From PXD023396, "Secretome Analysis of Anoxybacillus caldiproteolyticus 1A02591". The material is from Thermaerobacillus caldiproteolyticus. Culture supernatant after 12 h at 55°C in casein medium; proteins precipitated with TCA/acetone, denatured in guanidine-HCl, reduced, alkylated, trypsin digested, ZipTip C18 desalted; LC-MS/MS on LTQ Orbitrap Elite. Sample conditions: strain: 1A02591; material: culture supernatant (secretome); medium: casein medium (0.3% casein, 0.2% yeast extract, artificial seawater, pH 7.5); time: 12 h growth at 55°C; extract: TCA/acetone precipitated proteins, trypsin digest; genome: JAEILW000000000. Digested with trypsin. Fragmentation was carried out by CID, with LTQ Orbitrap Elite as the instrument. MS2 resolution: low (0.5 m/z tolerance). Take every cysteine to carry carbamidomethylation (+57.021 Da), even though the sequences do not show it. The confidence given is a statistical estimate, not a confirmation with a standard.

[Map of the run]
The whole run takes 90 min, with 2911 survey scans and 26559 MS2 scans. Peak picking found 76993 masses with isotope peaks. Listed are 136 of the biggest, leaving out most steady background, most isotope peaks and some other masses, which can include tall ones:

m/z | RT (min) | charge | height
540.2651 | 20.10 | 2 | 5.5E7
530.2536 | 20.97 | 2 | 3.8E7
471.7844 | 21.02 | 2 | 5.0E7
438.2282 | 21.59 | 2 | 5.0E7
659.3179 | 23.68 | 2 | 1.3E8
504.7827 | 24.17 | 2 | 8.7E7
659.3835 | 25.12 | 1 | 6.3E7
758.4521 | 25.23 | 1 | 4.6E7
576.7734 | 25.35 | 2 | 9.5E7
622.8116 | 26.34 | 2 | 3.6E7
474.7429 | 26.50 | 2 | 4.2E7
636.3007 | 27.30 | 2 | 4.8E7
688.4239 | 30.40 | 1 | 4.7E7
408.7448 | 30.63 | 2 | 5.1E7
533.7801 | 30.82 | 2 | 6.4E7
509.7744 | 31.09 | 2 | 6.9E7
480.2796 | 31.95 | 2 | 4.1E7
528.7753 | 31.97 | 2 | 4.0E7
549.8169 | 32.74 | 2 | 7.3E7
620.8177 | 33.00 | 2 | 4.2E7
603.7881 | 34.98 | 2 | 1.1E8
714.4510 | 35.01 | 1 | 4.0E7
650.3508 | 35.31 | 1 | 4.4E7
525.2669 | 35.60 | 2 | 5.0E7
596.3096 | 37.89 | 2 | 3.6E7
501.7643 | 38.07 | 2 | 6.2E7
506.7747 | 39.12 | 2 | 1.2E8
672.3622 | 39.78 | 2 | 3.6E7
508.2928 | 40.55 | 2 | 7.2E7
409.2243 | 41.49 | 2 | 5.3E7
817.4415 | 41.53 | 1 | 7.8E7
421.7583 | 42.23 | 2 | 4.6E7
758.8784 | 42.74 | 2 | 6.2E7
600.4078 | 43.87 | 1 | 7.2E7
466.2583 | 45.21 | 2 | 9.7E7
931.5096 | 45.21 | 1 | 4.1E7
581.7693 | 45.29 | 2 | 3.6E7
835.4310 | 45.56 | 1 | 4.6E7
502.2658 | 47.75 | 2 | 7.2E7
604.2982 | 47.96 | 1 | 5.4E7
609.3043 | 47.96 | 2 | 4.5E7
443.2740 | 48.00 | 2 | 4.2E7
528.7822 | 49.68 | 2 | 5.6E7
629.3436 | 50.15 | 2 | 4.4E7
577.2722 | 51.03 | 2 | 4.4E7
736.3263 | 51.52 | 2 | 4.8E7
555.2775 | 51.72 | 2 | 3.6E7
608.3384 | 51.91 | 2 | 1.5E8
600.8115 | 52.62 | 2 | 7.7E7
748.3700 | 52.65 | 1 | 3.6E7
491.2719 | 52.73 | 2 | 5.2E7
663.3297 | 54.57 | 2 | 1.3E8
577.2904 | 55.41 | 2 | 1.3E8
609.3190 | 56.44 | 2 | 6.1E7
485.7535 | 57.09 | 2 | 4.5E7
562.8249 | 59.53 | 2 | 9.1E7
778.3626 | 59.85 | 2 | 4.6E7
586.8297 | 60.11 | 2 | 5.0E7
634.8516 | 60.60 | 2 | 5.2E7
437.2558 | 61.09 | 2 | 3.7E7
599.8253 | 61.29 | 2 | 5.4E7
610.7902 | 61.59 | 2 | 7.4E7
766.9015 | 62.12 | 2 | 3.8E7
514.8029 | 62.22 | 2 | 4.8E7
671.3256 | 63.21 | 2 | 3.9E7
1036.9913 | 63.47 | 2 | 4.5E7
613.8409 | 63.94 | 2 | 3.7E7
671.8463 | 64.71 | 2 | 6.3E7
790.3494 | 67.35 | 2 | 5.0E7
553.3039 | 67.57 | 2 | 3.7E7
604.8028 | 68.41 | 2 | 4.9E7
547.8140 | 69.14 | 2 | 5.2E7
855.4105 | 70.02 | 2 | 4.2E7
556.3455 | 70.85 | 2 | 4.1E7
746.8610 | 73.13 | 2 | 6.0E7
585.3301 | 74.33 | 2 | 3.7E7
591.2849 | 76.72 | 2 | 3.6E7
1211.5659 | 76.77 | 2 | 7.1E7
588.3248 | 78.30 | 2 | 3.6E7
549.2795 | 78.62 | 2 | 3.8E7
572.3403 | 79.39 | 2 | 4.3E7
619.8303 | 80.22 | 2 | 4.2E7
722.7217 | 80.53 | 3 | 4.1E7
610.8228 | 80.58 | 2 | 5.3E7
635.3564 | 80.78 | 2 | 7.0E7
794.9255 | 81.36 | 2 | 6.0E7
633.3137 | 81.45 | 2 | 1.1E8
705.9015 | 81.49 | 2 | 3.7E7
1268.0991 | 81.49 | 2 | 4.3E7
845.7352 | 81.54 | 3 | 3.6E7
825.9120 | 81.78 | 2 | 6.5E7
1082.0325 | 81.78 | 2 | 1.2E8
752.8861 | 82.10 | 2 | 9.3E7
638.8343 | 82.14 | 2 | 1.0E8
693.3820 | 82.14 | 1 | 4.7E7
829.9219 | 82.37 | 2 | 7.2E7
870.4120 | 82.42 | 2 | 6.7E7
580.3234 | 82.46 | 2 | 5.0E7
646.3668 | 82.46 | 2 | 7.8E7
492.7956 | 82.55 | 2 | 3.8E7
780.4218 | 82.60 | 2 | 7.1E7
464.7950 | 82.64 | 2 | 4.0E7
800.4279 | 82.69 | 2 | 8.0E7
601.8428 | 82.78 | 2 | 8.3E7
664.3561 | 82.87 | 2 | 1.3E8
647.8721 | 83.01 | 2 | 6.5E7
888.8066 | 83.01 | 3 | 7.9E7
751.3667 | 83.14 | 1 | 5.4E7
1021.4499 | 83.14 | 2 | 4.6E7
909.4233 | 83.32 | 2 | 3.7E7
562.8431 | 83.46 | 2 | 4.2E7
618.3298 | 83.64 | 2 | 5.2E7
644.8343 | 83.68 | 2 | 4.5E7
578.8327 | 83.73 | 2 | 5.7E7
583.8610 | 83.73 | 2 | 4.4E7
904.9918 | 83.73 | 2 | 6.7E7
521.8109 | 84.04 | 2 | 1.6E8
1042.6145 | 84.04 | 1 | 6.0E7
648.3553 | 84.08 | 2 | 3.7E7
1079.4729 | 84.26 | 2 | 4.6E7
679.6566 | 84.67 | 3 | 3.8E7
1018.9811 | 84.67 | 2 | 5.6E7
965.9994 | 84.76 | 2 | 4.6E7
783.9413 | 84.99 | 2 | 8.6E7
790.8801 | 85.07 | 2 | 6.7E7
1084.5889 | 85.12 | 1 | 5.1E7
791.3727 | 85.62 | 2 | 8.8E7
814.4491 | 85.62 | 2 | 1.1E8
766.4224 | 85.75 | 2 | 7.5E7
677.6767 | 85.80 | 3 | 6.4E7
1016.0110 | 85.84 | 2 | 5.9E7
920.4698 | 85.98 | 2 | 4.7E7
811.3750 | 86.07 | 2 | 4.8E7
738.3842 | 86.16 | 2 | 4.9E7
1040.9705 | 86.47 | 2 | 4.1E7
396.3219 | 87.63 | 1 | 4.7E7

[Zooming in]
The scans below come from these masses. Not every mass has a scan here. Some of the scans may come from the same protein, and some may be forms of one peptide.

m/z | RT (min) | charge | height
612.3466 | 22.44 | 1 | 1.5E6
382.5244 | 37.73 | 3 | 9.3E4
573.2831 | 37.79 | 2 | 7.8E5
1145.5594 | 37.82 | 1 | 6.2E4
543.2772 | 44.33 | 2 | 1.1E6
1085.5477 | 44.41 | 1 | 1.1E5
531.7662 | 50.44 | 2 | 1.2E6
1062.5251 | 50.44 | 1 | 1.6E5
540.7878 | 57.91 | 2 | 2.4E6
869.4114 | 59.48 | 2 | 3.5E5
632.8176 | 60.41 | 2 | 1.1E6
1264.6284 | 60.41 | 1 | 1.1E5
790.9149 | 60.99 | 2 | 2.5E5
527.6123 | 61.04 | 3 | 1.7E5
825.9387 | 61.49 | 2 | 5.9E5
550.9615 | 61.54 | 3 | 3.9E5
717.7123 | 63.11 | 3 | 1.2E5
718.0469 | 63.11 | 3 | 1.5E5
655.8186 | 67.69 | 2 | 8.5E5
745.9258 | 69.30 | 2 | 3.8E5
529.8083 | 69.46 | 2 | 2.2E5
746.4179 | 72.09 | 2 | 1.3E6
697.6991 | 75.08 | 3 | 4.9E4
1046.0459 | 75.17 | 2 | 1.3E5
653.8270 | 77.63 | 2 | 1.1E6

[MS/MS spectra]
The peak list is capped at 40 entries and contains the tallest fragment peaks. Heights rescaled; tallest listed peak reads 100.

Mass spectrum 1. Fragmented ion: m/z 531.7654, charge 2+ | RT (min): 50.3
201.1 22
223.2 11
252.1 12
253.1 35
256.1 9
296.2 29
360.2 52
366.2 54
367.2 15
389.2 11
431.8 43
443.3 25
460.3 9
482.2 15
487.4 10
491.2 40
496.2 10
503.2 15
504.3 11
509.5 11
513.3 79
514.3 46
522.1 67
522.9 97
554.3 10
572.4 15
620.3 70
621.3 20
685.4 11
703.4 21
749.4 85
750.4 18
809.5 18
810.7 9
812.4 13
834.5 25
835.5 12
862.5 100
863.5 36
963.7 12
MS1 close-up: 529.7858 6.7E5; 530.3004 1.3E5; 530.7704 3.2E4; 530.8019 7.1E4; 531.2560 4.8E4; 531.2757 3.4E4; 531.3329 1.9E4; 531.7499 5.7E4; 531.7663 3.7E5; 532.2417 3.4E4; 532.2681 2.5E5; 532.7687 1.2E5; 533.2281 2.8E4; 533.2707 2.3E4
Assignment: VTLEEMGGAR - confident
Protein: Acetyl-CoA carboxylase carboxyltransferase component (HNR31_002150, A0A7V9Z786, Thermaerobacillus caldiproteolyticus)
Peak labels: b2 201.1 | b3-18 296.2 | y4 360.2 | y8(2+) 431.8 | b4 443.3 | y9(2+) 482.2 | y5 491.2 | precursor-18(2+) 522.9 | b5-18 554.3 | b5 572.4 | y6 620.3 | y6 M+1 621.3 | b6-18 685.4 | b6 703.4 | y7 749.4 | y7 M+1 750.4 | y8 862.5 | y8 M+1 863.5

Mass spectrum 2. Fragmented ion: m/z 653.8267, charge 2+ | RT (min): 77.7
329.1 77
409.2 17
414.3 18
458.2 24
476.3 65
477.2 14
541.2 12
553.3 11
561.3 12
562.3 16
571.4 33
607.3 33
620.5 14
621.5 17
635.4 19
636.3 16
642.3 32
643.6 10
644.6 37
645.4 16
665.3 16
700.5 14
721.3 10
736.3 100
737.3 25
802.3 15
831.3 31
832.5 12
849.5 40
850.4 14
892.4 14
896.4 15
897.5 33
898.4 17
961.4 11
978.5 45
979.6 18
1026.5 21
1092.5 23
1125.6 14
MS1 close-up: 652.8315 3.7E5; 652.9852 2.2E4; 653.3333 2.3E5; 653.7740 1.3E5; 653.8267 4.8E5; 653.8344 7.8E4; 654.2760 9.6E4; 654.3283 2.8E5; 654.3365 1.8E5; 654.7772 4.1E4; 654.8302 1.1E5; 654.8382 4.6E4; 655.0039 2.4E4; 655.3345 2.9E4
Assignment: ITDQIEMFPGR - confident
Protein: Acetyl-CoA carboxylase carboxyltransferase component (HNR31_002150, A0A7V9Z786, Thermaerobacillus caldiproteolyticus)
Peak labels: y3 329.1 | b4 458.2 | y4 476.3 | y4 M+1 477.2 | b5-18 553.3 | b5 571.4 | y5 607.3 | precursor-18(2+) 644.6 | b6 700.5 | y6 736.3 | y6 M+1 737.3 | b7 831.3 | y7 849.5 | y7 M+1 850.4 | b8-17 961.4 | b8 978.5 | b8 M+1 979.6 | y9 1092.5

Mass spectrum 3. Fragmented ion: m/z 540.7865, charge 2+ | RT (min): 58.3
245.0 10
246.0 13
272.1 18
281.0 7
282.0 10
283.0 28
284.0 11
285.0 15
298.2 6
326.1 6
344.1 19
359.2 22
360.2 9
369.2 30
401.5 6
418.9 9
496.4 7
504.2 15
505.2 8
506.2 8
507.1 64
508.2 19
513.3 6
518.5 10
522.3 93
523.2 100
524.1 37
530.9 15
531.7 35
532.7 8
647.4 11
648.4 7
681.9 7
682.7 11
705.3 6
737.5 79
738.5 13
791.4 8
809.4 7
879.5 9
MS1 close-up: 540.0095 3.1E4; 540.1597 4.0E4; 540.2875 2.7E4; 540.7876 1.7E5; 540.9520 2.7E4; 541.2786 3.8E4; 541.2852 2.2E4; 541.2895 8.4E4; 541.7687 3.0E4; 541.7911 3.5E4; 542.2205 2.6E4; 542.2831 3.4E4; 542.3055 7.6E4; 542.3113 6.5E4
Assignment: EDVPTPGIPR - possible
Protein: Aspartyl/glutamyl-tRNA(Asn/Gln) amidotransferase subunit C (gatC, A0A7W0C121, Thermaerobacillus caldiproteolyticus), if the peptide is right
Peak labels: b2 245.0 | y2 272.1 | b3-18 326.1 | b3 344.1 | y7(2+) 369.2 | y8(2+) 418.9 | precursor-18(2+) 531.7 | y7 737.5 | y7 M+1 738.5 | b8-18 791.4 | b8 809.4

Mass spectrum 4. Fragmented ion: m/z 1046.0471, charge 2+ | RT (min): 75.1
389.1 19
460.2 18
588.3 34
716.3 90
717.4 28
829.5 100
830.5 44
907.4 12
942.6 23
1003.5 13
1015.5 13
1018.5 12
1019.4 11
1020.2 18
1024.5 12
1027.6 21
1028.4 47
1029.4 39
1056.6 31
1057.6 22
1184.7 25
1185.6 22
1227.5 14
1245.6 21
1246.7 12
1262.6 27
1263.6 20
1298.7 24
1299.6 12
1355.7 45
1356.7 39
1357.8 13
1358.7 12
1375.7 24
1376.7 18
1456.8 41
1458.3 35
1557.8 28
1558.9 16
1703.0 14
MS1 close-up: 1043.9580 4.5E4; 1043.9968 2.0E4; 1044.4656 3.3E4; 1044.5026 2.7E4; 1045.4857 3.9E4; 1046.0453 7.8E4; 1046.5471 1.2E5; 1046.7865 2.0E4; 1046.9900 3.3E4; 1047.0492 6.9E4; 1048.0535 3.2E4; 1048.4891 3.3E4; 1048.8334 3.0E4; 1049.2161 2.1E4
Assignment: IQEYTTGNQNIIQQATLR - confident
Protein: Uncharacterized protein (HNR31_001506, A0A7W0BYN3, Thermaerobacillus caldiproteolyticus)
Peak labels: y3 389.1 | y4 460.2 | y5 588.3 | y6 716.3 | y6 M+1 717.4 | y7 829.5 | y7 M+1 830.5 | b8 907.4 | y8 942.6 | b9-17 1018.5 | y9 1056.6 | y9 M+1 1057.6 | y10 1184.7 | y10 M+1 1185.6 | b11-17 1245.6 | b11-17 M+1 1246.7 | b11 1262.6 | b11 M+1 1263.6 | y11 1298.7 | y11 M+1 1299.6 | y12 1355.7 | y12 M+1 1356.7 | b12 1375.7 | b12 M+1 1376.7 | y13 1456.8 | y14 1557.8 | y14 M+1 1558.9 | b15 or y15-18 1703.0

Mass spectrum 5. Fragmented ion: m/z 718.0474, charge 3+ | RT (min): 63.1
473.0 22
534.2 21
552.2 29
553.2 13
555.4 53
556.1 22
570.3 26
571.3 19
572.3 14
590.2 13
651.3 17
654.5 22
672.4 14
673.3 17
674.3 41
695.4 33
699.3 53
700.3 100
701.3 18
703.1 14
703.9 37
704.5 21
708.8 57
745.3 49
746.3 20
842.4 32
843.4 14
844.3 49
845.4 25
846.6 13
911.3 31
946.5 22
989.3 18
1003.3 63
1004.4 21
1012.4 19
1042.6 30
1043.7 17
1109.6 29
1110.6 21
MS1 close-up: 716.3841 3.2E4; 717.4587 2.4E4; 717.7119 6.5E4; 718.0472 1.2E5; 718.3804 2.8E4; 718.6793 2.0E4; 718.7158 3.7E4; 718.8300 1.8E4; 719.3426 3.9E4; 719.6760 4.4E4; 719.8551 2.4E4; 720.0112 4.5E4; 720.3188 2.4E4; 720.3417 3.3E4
Assignment: NVMREDVPTPGIPREEALK with an M+1 precursor - confident
Protein: Aspartyl/glutamyl-tRNA(Asn/Gln) amidotransferase subunit C (gatC, A0A7W0C121, Thermaerobacillus caldiproteolyticus)
Peak labels: y10(2+) 555.4 | b10(2+) 570.3 | y12(2+) 654.5 | y13(2+) or b13(2+) 703.9 | y6 or b6 745.3 | y7 842.4 | y7 M+1 843.4 | b7 844.3 | b7 M+1 845.4 | b16(2+) 911.3 | b17(2+) 946.5 | b18(2+) 1003.3 | y10 1109.6 | y10 M+1 1110.6

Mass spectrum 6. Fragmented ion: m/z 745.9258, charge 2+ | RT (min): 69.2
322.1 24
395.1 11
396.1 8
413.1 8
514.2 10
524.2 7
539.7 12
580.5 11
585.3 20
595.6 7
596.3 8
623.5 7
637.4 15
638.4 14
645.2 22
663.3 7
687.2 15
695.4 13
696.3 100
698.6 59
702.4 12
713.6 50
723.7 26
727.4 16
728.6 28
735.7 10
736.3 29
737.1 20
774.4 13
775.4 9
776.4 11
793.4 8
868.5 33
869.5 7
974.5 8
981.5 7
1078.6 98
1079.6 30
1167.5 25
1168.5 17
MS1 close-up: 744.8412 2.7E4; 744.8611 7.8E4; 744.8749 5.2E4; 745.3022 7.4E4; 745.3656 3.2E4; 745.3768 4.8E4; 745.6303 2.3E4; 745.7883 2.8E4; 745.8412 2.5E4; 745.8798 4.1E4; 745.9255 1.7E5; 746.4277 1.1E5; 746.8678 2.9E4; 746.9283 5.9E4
Assignment: INGQPIGIIANQPR - probable
Protein: Acetyl-CoA carboxylase carboxyltransferase component (HNR31_002150, A0A7V9Z786, Thermaerobacillus caldiproteolyticus)
Peak labels: b4-18 395.1 | b4 413.1 | y4 514.2 | y5 585.3 | b6 623.5 | b7-17 663.3 | y6 698.6 | b8-17 776.4 | b8 793.4 | y8 868.5 | y8 M+1 869.5 | y9 981.5 | y10 1078.6 | y10 M+1 1079.6

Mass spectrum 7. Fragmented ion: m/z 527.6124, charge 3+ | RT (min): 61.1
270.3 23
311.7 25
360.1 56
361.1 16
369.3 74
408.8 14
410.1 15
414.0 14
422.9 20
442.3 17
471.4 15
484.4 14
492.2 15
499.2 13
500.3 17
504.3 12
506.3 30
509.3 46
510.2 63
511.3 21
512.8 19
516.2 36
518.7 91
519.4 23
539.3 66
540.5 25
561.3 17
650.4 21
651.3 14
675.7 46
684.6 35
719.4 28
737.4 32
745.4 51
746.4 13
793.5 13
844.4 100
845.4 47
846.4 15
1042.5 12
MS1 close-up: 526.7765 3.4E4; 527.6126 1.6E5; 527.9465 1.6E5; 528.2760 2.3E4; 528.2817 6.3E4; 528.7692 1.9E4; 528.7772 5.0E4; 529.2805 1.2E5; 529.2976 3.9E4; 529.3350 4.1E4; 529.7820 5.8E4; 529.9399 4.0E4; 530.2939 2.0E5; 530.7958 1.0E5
Assignment: NVMREDVPTPGIPR - confident
Protein: Aspartyl/glutamyl-tRNA(Asn/Gln) amidotransferase subunit C (gatC, A0A7W0C121, Thermaerobacillus caldiproteolyticus)
Peak labels: y5(2+) 270.3 | y7(2+) 369.3 | b7-18(2+) 414.0 | b7(2+) 422.9 | y4 442.3 | b8(2+) 471.4 | b9-18(2+) 512.8 | y5 539.3 | y5 M+1 540.5 | b10-18(2+) 561.3 | y12(2+) 684.6 | y7 737.4 | b6 745.4 | b6 M+1 746.4 | b7 844.4 | b7 M+1 845.4 | b9 1042.5

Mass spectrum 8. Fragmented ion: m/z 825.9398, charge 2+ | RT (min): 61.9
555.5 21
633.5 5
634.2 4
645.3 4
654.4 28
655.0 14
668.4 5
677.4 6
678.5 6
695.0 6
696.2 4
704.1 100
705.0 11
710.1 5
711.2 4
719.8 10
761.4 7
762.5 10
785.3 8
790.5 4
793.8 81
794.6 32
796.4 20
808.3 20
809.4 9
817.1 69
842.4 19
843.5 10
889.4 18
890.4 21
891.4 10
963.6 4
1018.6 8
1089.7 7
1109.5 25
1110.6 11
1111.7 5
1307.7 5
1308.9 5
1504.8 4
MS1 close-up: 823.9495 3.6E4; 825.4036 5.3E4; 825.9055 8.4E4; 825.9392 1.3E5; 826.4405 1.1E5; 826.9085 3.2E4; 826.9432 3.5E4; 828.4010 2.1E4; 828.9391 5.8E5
Assignment: EDVPTPGIPREEALK - confident
Protein: Aspartyl/glutamyl-tRNA(Asn/Gln) amidotransferase subunit C (gatC, A0A7W0C121, Thermaerobacillus caldiproteolyticus)
Peak labels: y10(2+) 555.5 | y12-18(2+) 645.3 | y12(2+) 654.4 | a7 668.4 | y13-18(2+) 695.0 | y13(2+) 704.1 | y14(2+) 761.4 | precursor-18(2+) 817.1 | y7 842.4 | y7 M+1 843.5 | y10 1109.5 | y10 M+1 1110.6 | y12 1307.7

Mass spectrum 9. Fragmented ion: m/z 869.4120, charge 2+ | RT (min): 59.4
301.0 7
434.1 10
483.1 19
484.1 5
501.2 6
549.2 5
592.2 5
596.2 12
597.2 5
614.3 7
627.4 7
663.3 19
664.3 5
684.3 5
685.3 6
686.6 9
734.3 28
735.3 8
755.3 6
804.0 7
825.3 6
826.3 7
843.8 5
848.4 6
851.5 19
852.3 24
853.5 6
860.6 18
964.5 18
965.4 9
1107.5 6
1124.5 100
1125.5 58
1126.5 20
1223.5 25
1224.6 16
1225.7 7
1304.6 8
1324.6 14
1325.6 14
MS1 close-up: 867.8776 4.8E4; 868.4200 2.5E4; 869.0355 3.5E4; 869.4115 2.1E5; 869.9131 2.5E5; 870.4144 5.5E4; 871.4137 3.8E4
Assignment: IN(+0.98)GQTVCVMANDSTVK - probable
Protein: Acetyl-CoA carboxylase carboxyltransferase component (HNR31_002150, A0A7V9Z786, Thermaerobacillus caldiproteolyticus)
Peak labels: y4 434.1 | y9(2+) 483.1 | y5 549.2 | b6-18 596.2 | b6 614.3 | y6 663.3 | y6 M+1 664.3 | y7 734.3 | y7 M+1 735.3 | y14(2+) 755.3 | y15-18(2+) 804.0 | y8-17 848.4 | precursor-18(2+) 860.6 | y9 964.5 | y9 M+1 965.4 | y10-17 1107.5 | y10 1124.5 | y10 M+1 1125.5 | y11 1223.5 | y11 M+1 1224.6 | b12 1304.6 | y12 1324.6 | y12 M+1 1325.6

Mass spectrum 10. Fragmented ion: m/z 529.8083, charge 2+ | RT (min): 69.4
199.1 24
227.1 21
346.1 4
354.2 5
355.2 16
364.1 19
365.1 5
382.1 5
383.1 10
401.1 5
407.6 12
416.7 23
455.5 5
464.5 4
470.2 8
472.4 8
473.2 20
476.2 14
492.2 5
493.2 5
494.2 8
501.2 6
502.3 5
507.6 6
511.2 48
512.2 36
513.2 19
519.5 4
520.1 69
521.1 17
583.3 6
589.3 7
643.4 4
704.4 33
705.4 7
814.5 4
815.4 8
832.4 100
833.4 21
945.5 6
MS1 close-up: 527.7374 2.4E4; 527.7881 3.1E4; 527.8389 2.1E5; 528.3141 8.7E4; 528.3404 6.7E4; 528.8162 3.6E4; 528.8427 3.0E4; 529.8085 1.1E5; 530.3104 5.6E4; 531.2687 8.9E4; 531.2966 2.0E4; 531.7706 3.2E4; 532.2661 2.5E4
Assignment: LLQDISLEK - confident
Protein: Uncharacterized protein (HNR31_001506, A0A7W0BYN3, Thermaerobacillus caldiproteolyticus)
Peak labels: a2 199.1 | b2 227.1 | b3 355.2 | y7-18(2+) 407.6 | y7(2+) 416.7 | b4 470.2 | y8(2+) 473.2 | y4 476.2 | b5 583.3 | y5 589.3 | y6 704.4 | y6 M+1 705.4 | y7-18 814.5 | y7-17 815.4 | y7 832.4 | y7 M+1 833.4 | y8 945.5

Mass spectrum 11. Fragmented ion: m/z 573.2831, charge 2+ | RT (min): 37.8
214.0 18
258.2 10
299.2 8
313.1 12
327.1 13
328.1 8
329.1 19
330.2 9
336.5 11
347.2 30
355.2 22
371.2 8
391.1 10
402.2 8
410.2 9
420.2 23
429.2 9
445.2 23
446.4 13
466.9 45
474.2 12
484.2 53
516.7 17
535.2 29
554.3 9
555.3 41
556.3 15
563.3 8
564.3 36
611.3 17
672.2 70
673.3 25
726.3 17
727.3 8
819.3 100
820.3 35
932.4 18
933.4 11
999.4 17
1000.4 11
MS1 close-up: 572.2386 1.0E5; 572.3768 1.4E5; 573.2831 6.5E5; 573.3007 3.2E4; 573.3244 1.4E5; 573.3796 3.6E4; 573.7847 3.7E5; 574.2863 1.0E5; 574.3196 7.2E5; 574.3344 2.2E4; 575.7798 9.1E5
Assignment: GGVLFHDSADK - confident
Protein: Acetyl-CoA carboxylase carboxyltransferase component (HNR31_002150, A0A7V9Z786, Thermaerobacillus caldiproteolyticus)
Peak labels: b3 214.0 | a4 299.2 | b4 327.1 | y6(2+) 336.5 | y7(2+) 410.2 | y4 420.2 | y8(2+) 466.9 | b5 474.2 | y5 535.2 | precursor-18(2+) 564.3 | b6 611.3 | y6 672.2 | y6 M+1 673.3 | b7 726.3 | b7 M+1 727.3 | y7 819.3 | y7 M+1 820.3 | y8 932.4 | y8 M+1 933.4 | b10 999.4 | b10 M+1 1000.4

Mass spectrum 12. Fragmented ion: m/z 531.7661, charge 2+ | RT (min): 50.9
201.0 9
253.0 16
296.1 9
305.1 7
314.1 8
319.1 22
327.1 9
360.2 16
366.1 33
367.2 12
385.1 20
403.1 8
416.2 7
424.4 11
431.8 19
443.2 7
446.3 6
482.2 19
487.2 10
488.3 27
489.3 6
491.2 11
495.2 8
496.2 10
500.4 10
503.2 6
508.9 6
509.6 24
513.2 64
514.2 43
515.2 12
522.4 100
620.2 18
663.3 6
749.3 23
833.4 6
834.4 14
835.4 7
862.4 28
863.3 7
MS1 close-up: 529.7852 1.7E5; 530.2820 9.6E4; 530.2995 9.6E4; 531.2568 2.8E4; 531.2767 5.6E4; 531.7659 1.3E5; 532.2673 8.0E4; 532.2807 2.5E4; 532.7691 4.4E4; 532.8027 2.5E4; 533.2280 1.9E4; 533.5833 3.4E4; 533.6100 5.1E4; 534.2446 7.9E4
Same precursor as scan 1. Shared peaks include that scan's b4, y4, y5, y6, y7, y8, y8(2+) and y9(2+).
Assignment: VTLEEMGGAR - confident
Protein: Acetyl-CoA carboxylase carboxyltransferase component (HNR31_002150, A0A7V9Z786, Thermaerobacillus caldiproteolyticus)
Peak labels: b2 201.0 | b3-18 296.1 | b3 314.1 | y4 360.2 | y7-18(2+) 366.1 | y8(2+) 431.8 | b4 443.2 | y9(2+) 482.2 | y5 491.2 | precursor-18(2+) 522.4 | y6 620.2 | y7 749.3 | y8 862.4 | y8 M+1 863.3

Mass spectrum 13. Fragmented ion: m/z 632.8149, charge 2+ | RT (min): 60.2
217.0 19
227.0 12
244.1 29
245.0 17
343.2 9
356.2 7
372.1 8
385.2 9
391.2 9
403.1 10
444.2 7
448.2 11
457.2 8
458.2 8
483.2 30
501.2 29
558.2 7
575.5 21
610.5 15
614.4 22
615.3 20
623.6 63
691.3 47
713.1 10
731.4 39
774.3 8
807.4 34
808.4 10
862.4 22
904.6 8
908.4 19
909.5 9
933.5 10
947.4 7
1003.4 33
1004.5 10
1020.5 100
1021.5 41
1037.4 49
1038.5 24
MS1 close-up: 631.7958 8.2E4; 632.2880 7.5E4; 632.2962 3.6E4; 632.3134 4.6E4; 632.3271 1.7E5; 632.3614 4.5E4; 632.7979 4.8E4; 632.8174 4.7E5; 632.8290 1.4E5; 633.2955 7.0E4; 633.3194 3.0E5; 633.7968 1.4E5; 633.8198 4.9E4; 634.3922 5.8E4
Assignment: MISAMSEATVPK - confident
Protein: Acetyl-CoA carboxylase carboxyltransferase component (HNR31_002150, A0A7V9Z786, Thermaerobacillus caldiproteolyticus)
Peak labels: a2 217.0 | y2 244.1 | y3 343.2 | b4-18 385.2 | b4 403.1 | y4 444.2 | y11-18(2+) 558.2 | precursor-18(2+) 623.6 | y7 731.4 | y8 862.4 | y9 933.5 | b10-18 or y10-17 1003.4 | y10 1020.5

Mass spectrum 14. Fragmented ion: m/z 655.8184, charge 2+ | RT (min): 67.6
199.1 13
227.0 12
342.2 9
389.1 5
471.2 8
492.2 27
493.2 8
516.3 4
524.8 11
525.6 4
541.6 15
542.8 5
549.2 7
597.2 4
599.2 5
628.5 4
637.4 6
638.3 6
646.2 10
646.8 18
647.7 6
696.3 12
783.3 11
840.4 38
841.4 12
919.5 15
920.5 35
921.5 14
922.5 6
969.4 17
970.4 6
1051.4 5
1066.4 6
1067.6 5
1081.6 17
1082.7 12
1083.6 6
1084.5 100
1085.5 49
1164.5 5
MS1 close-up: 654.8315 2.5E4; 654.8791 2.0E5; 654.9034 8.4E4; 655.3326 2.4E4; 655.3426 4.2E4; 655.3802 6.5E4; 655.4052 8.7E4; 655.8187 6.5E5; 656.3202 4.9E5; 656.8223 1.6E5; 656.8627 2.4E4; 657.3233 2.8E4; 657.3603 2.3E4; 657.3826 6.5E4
Assignment: IIDEGSFCEIK - confident
Protein: Acetyl-CoA carboxylase carboxyltransferase component (HNR31_002150, A0A7V9Z786, Thermaerobacillus caldiproteolyticus)
Peak labels: a2 199.1 | b2 227.0 | b3 342.2 | y3 389.1 | b4 471.2 | y4 549.2 | b6-18 597.2 | y10(2+) 599.2 | precursor-18(2+) 646.8 | y5 696.3 | y6 783.3 | y7 840.4 | y7 M+1 841.4 | y8 969.4 | y8 M+1 970.4 | b9 1051.4 | y9-18 1066.4 | y9-18 M+1 1067.6 | y9 1084.5 | y9 M+1 1085.5 | b10 1164.5

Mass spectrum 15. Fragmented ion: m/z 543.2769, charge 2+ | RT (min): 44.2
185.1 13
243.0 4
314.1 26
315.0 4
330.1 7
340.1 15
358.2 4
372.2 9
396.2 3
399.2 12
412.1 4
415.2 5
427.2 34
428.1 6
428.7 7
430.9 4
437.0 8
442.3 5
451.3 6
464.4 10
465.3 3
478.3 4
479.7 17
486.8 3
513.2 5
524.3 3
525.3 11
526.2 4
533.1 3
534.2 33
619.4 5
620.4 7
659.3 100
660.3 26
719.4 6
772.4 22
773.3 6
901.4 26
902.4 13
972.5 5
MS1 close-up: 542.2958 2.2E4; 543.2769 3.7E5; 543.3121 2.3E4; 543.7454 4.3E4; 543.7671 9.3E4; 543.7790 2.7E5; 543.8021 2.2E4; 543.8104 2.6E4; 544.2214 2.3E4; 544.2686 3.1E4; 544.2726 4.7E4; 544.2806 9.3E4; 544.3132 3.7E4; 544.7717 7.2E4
Assignment: IAELPEEER - confident
Protein: Acetyl-CoA carboxylase carboxyltransferase component (HNR31_002150, A0A7V9Z786, Thermaerobacillus caldiproteolyticus)
Peak labels: b2 185.1 | b3 314.1 | y5(2+) 330.1 | a4 399.2 | y3-18 415.2 | b4 427.2 | b4 M+1 428.1 | y7(2+) 451.3 | y8(2+) 486.8 | b5 524.3 | precursor-18(2+) 534.2 | y5 659.3 | y5 M+1 660.3 | y6 772.4 | y6 M+1 773.3 | y7 901.4 | y7 M+1 902.4 | y8 972.5

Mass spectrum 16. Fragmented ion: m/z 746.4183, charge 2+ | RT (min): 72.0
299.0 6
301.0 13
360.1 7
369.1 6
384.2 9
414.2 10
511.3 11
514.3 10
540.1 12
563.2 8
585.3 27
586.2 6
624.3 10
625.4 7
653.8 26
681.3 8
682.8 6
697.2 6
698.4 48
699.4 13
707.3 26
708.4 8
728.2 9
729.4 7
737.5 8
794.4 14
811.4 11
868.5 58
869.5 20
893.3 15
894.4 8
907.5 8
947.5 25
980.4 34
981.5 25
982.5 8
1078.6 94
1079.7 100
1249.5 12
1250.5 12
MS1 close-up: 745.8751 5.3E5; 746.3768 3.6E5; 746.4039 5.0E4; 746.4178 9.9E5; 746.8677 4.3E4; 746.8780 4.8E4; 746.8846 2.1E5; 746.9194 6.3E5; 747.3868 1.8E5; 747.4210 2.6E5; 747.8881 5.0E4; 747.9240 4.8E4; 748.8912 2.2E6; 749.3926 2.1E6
Relative to scan 6, the neutral mass is about 0.99 Da heavier. Recurring here: scan 6's y4, y5, y6, y8, y9 and y10.
Assignment: IN(+0.98)GQPIGIIANQPR - probable
Protein: Acetyl-CoA carboxylase carboxyltransferase component (HNR31_002150, A0A7V9Z786, Thermaerobacillus caldiproteolyticus)
Peak labels: b4 414.2 | b5 511.3 | y4 514.3 | y10(2+) 540.1 | y5 585.3 | y5 M+1 586.2 | b6 624.3 | b7 681.3 | y6 698.4 | y6 M+1 699.4 | precursor-18(2+) 737.5 | b8 794.4 | y7 811.4 | y8 868.5 | y8 M+1 869.5 | b9 907.5 | y9 981.5 | y9 M+1 982.5 | y10 1078.6

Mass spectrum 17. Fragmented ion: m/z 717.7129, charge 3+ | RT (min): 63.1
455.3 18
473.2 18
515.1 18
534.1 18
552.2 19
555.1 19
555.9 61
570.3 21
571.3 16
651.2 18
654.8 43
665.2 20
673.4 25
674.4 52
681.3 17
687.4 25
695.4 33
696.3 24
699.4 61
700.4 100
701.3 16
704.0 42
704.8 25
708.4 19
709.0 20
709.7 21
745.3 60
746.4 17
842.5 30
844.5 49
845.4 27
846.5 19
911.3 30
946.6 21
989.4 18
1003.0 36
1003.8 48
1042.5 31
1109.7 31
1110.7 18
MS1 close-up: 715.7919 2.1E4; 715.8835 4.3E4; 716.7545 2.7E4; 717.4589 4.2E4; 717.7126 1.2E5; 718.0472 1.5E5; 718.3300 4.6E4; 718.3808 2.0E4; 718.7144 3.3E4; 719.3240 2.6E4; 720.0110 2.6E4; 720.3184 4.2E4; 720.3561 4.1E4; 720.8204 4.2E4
Compared with scan 8, the neutral mass is about 500.25 Da heavier. The peaks in common include that scan's y7, y10 and y12(2+).
Assignment: NVMREDVPTPGIPREEALK - confident
Protein: Aspartyl/glutamyl-tRNA(Asn/Gln) amidotransferase subunit C (gatC, A0A7W0C121, Thermaerobacillus caldiproteolyticus)
Peak labels: b10(2+) 570.3 | y12(2+) 654.8 | y13(2+) or b13(2+) 704.0 | b6 or y6 745.3 | y7 842.5 | b7 844.5 | b7 M+1 845.4 | b16(2+) 911.3 | b17(2+) 946.6 | b18(2+) 1003.0 | b9 1042.5 | y10 1109.7 | y10 M+1 1110.7

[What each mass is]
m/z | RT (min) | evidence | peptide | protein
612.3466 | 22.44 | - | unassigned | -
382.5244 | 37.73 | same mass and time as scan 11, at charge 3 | GGVLFHDSADK | Acetyl-CoA carboxylase carboxyltransferase component (A0A7V9Z786)
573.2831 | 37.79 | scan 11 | GGVLFHDSADK | Acetyl-CoA carboxylase carboxyltransferase component (A0A7V9Z786)
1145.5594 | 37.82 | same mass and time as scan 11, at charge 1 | GGVLFHDSADK | Acetyl-CoA carboxylase carboxyltransferase component (A0A7V9Z786)
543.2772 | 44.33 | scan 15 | IAELPEEER | Acetyl-CoA carboxylase carboxyltransferase component (A0A7V9Z786)
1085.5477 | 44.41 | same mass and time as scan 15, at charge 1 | IAELPEEER | Acetyl-CoA carboxylase carboxyltransferase component (A0A7V9Z786)
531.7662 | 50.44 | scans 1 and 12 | VTLEEMGGAR | Acetyl-CoA carboxylase carboxyltransferase component (A0A7V9Z786)
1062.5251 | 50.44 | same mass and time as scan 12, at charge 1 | VTLEEMGGAR | Acetyl-CoA carboxylase carboxyltransferase component (A0A7V9Z786)
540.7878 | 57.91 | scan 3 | EDVPTPGIPR (only a guess) | gatC, if the peptide is right
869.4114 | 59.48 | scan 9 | IN(+0.98)GQTVCVMANDSTVK | Acetyl-CoA carboxylase carboxyltransferase component (A0A7V9Z786)
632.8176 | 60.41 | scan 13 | MISAMSEATVPK | Acetyl-CoA carboxylase carboxyltransferase component (A0A7V9Z786)
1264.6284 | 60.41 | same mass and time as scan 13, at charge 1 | MISAMSEATVPK | Acetyl-CoA carboxylase carboxyltransferase component (A0A7V9Z786)
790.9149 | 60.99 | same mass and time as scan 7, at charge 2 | NVMREDVPTPGIPR | gatC
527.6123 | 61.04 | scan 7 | NVMREDVPTPGIPR | gatC
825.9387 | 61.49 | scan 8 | EDVPTPGIPREEALK | gatC
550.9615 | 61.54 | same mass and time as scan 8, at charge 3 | EDVPTPGIPREEALK | gatC
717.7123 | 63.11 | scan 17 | NVMREDVPTPGIPREEALK | gatC
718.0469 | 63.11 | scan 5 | NVMREDVPTPGIPREEALK with an M+1 precursor | gatC
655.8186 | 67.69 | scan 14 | IIDEGSFCEIK | Acetyl-CoA carboxylase carboxyltransferase component (A0A7V9Z786)
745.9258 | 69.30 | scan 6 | INGQPIGIIANQPR | Acetyl-CoA carboxylase carboxyltransferase component (A0A7V9Z786)
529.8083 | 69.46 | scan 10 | LLQDISLEK | Uncharacterized protein (A0A7W0BYN3)
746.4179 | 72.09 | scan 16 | IN(+0.98)GQPIGIIANQPR | Acetyl-CoA carboxylase carboxyltransferase component (A0A7V9Z786)
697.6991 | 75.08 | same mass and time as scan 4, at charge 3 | IQEYTTGNQNIIQQATLR | Uncharacterized protein (A0A7W0BYN3)
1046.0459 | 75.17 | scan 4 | IQEYTTGNQNIIQQATLR | Uncharacterized protein (A0A7W0BYN3)
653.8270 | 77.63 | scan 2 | ITDQIEMFPGR | Acetyl-CoA carboxylase carboxyltransferase component (A0A7V9Z786)

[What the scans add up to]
- Scans 1, 2, 6, 9, 11, 12, 13, 14, 15 and 16: 8 peptides of Acetyl-CoA carboxylase carboxyltransferase component (HNR31_002150, A0A7V9Z786, Thermaerobacillus caldiproteolyticus). These scans cover residues 84-99, 136-146, 212-221, 295-305, 319-332, 335-345, 387-398 and 449-457 of its 520 residues.
- Scans 4 and 10: 2 peptides of Uncharacterized protein (HNR31_001506, A0A7W0BYN3, Thermaerobacillus caldiproteolyticus). These scans cover residues 83-91 and 166-183 of its 195 residues.
- Scans 5, 7, 8 and 17: 3 peptides of Aspartyl/glutamyl-tRNA(Asn/Gln) amidotransferase subunit C (gatC, A0A7W0C121, Thermaerobacillus caldiproteolyticus). These scans cover residues 61-79 of its 96 residues. Scan 3 may belong here too.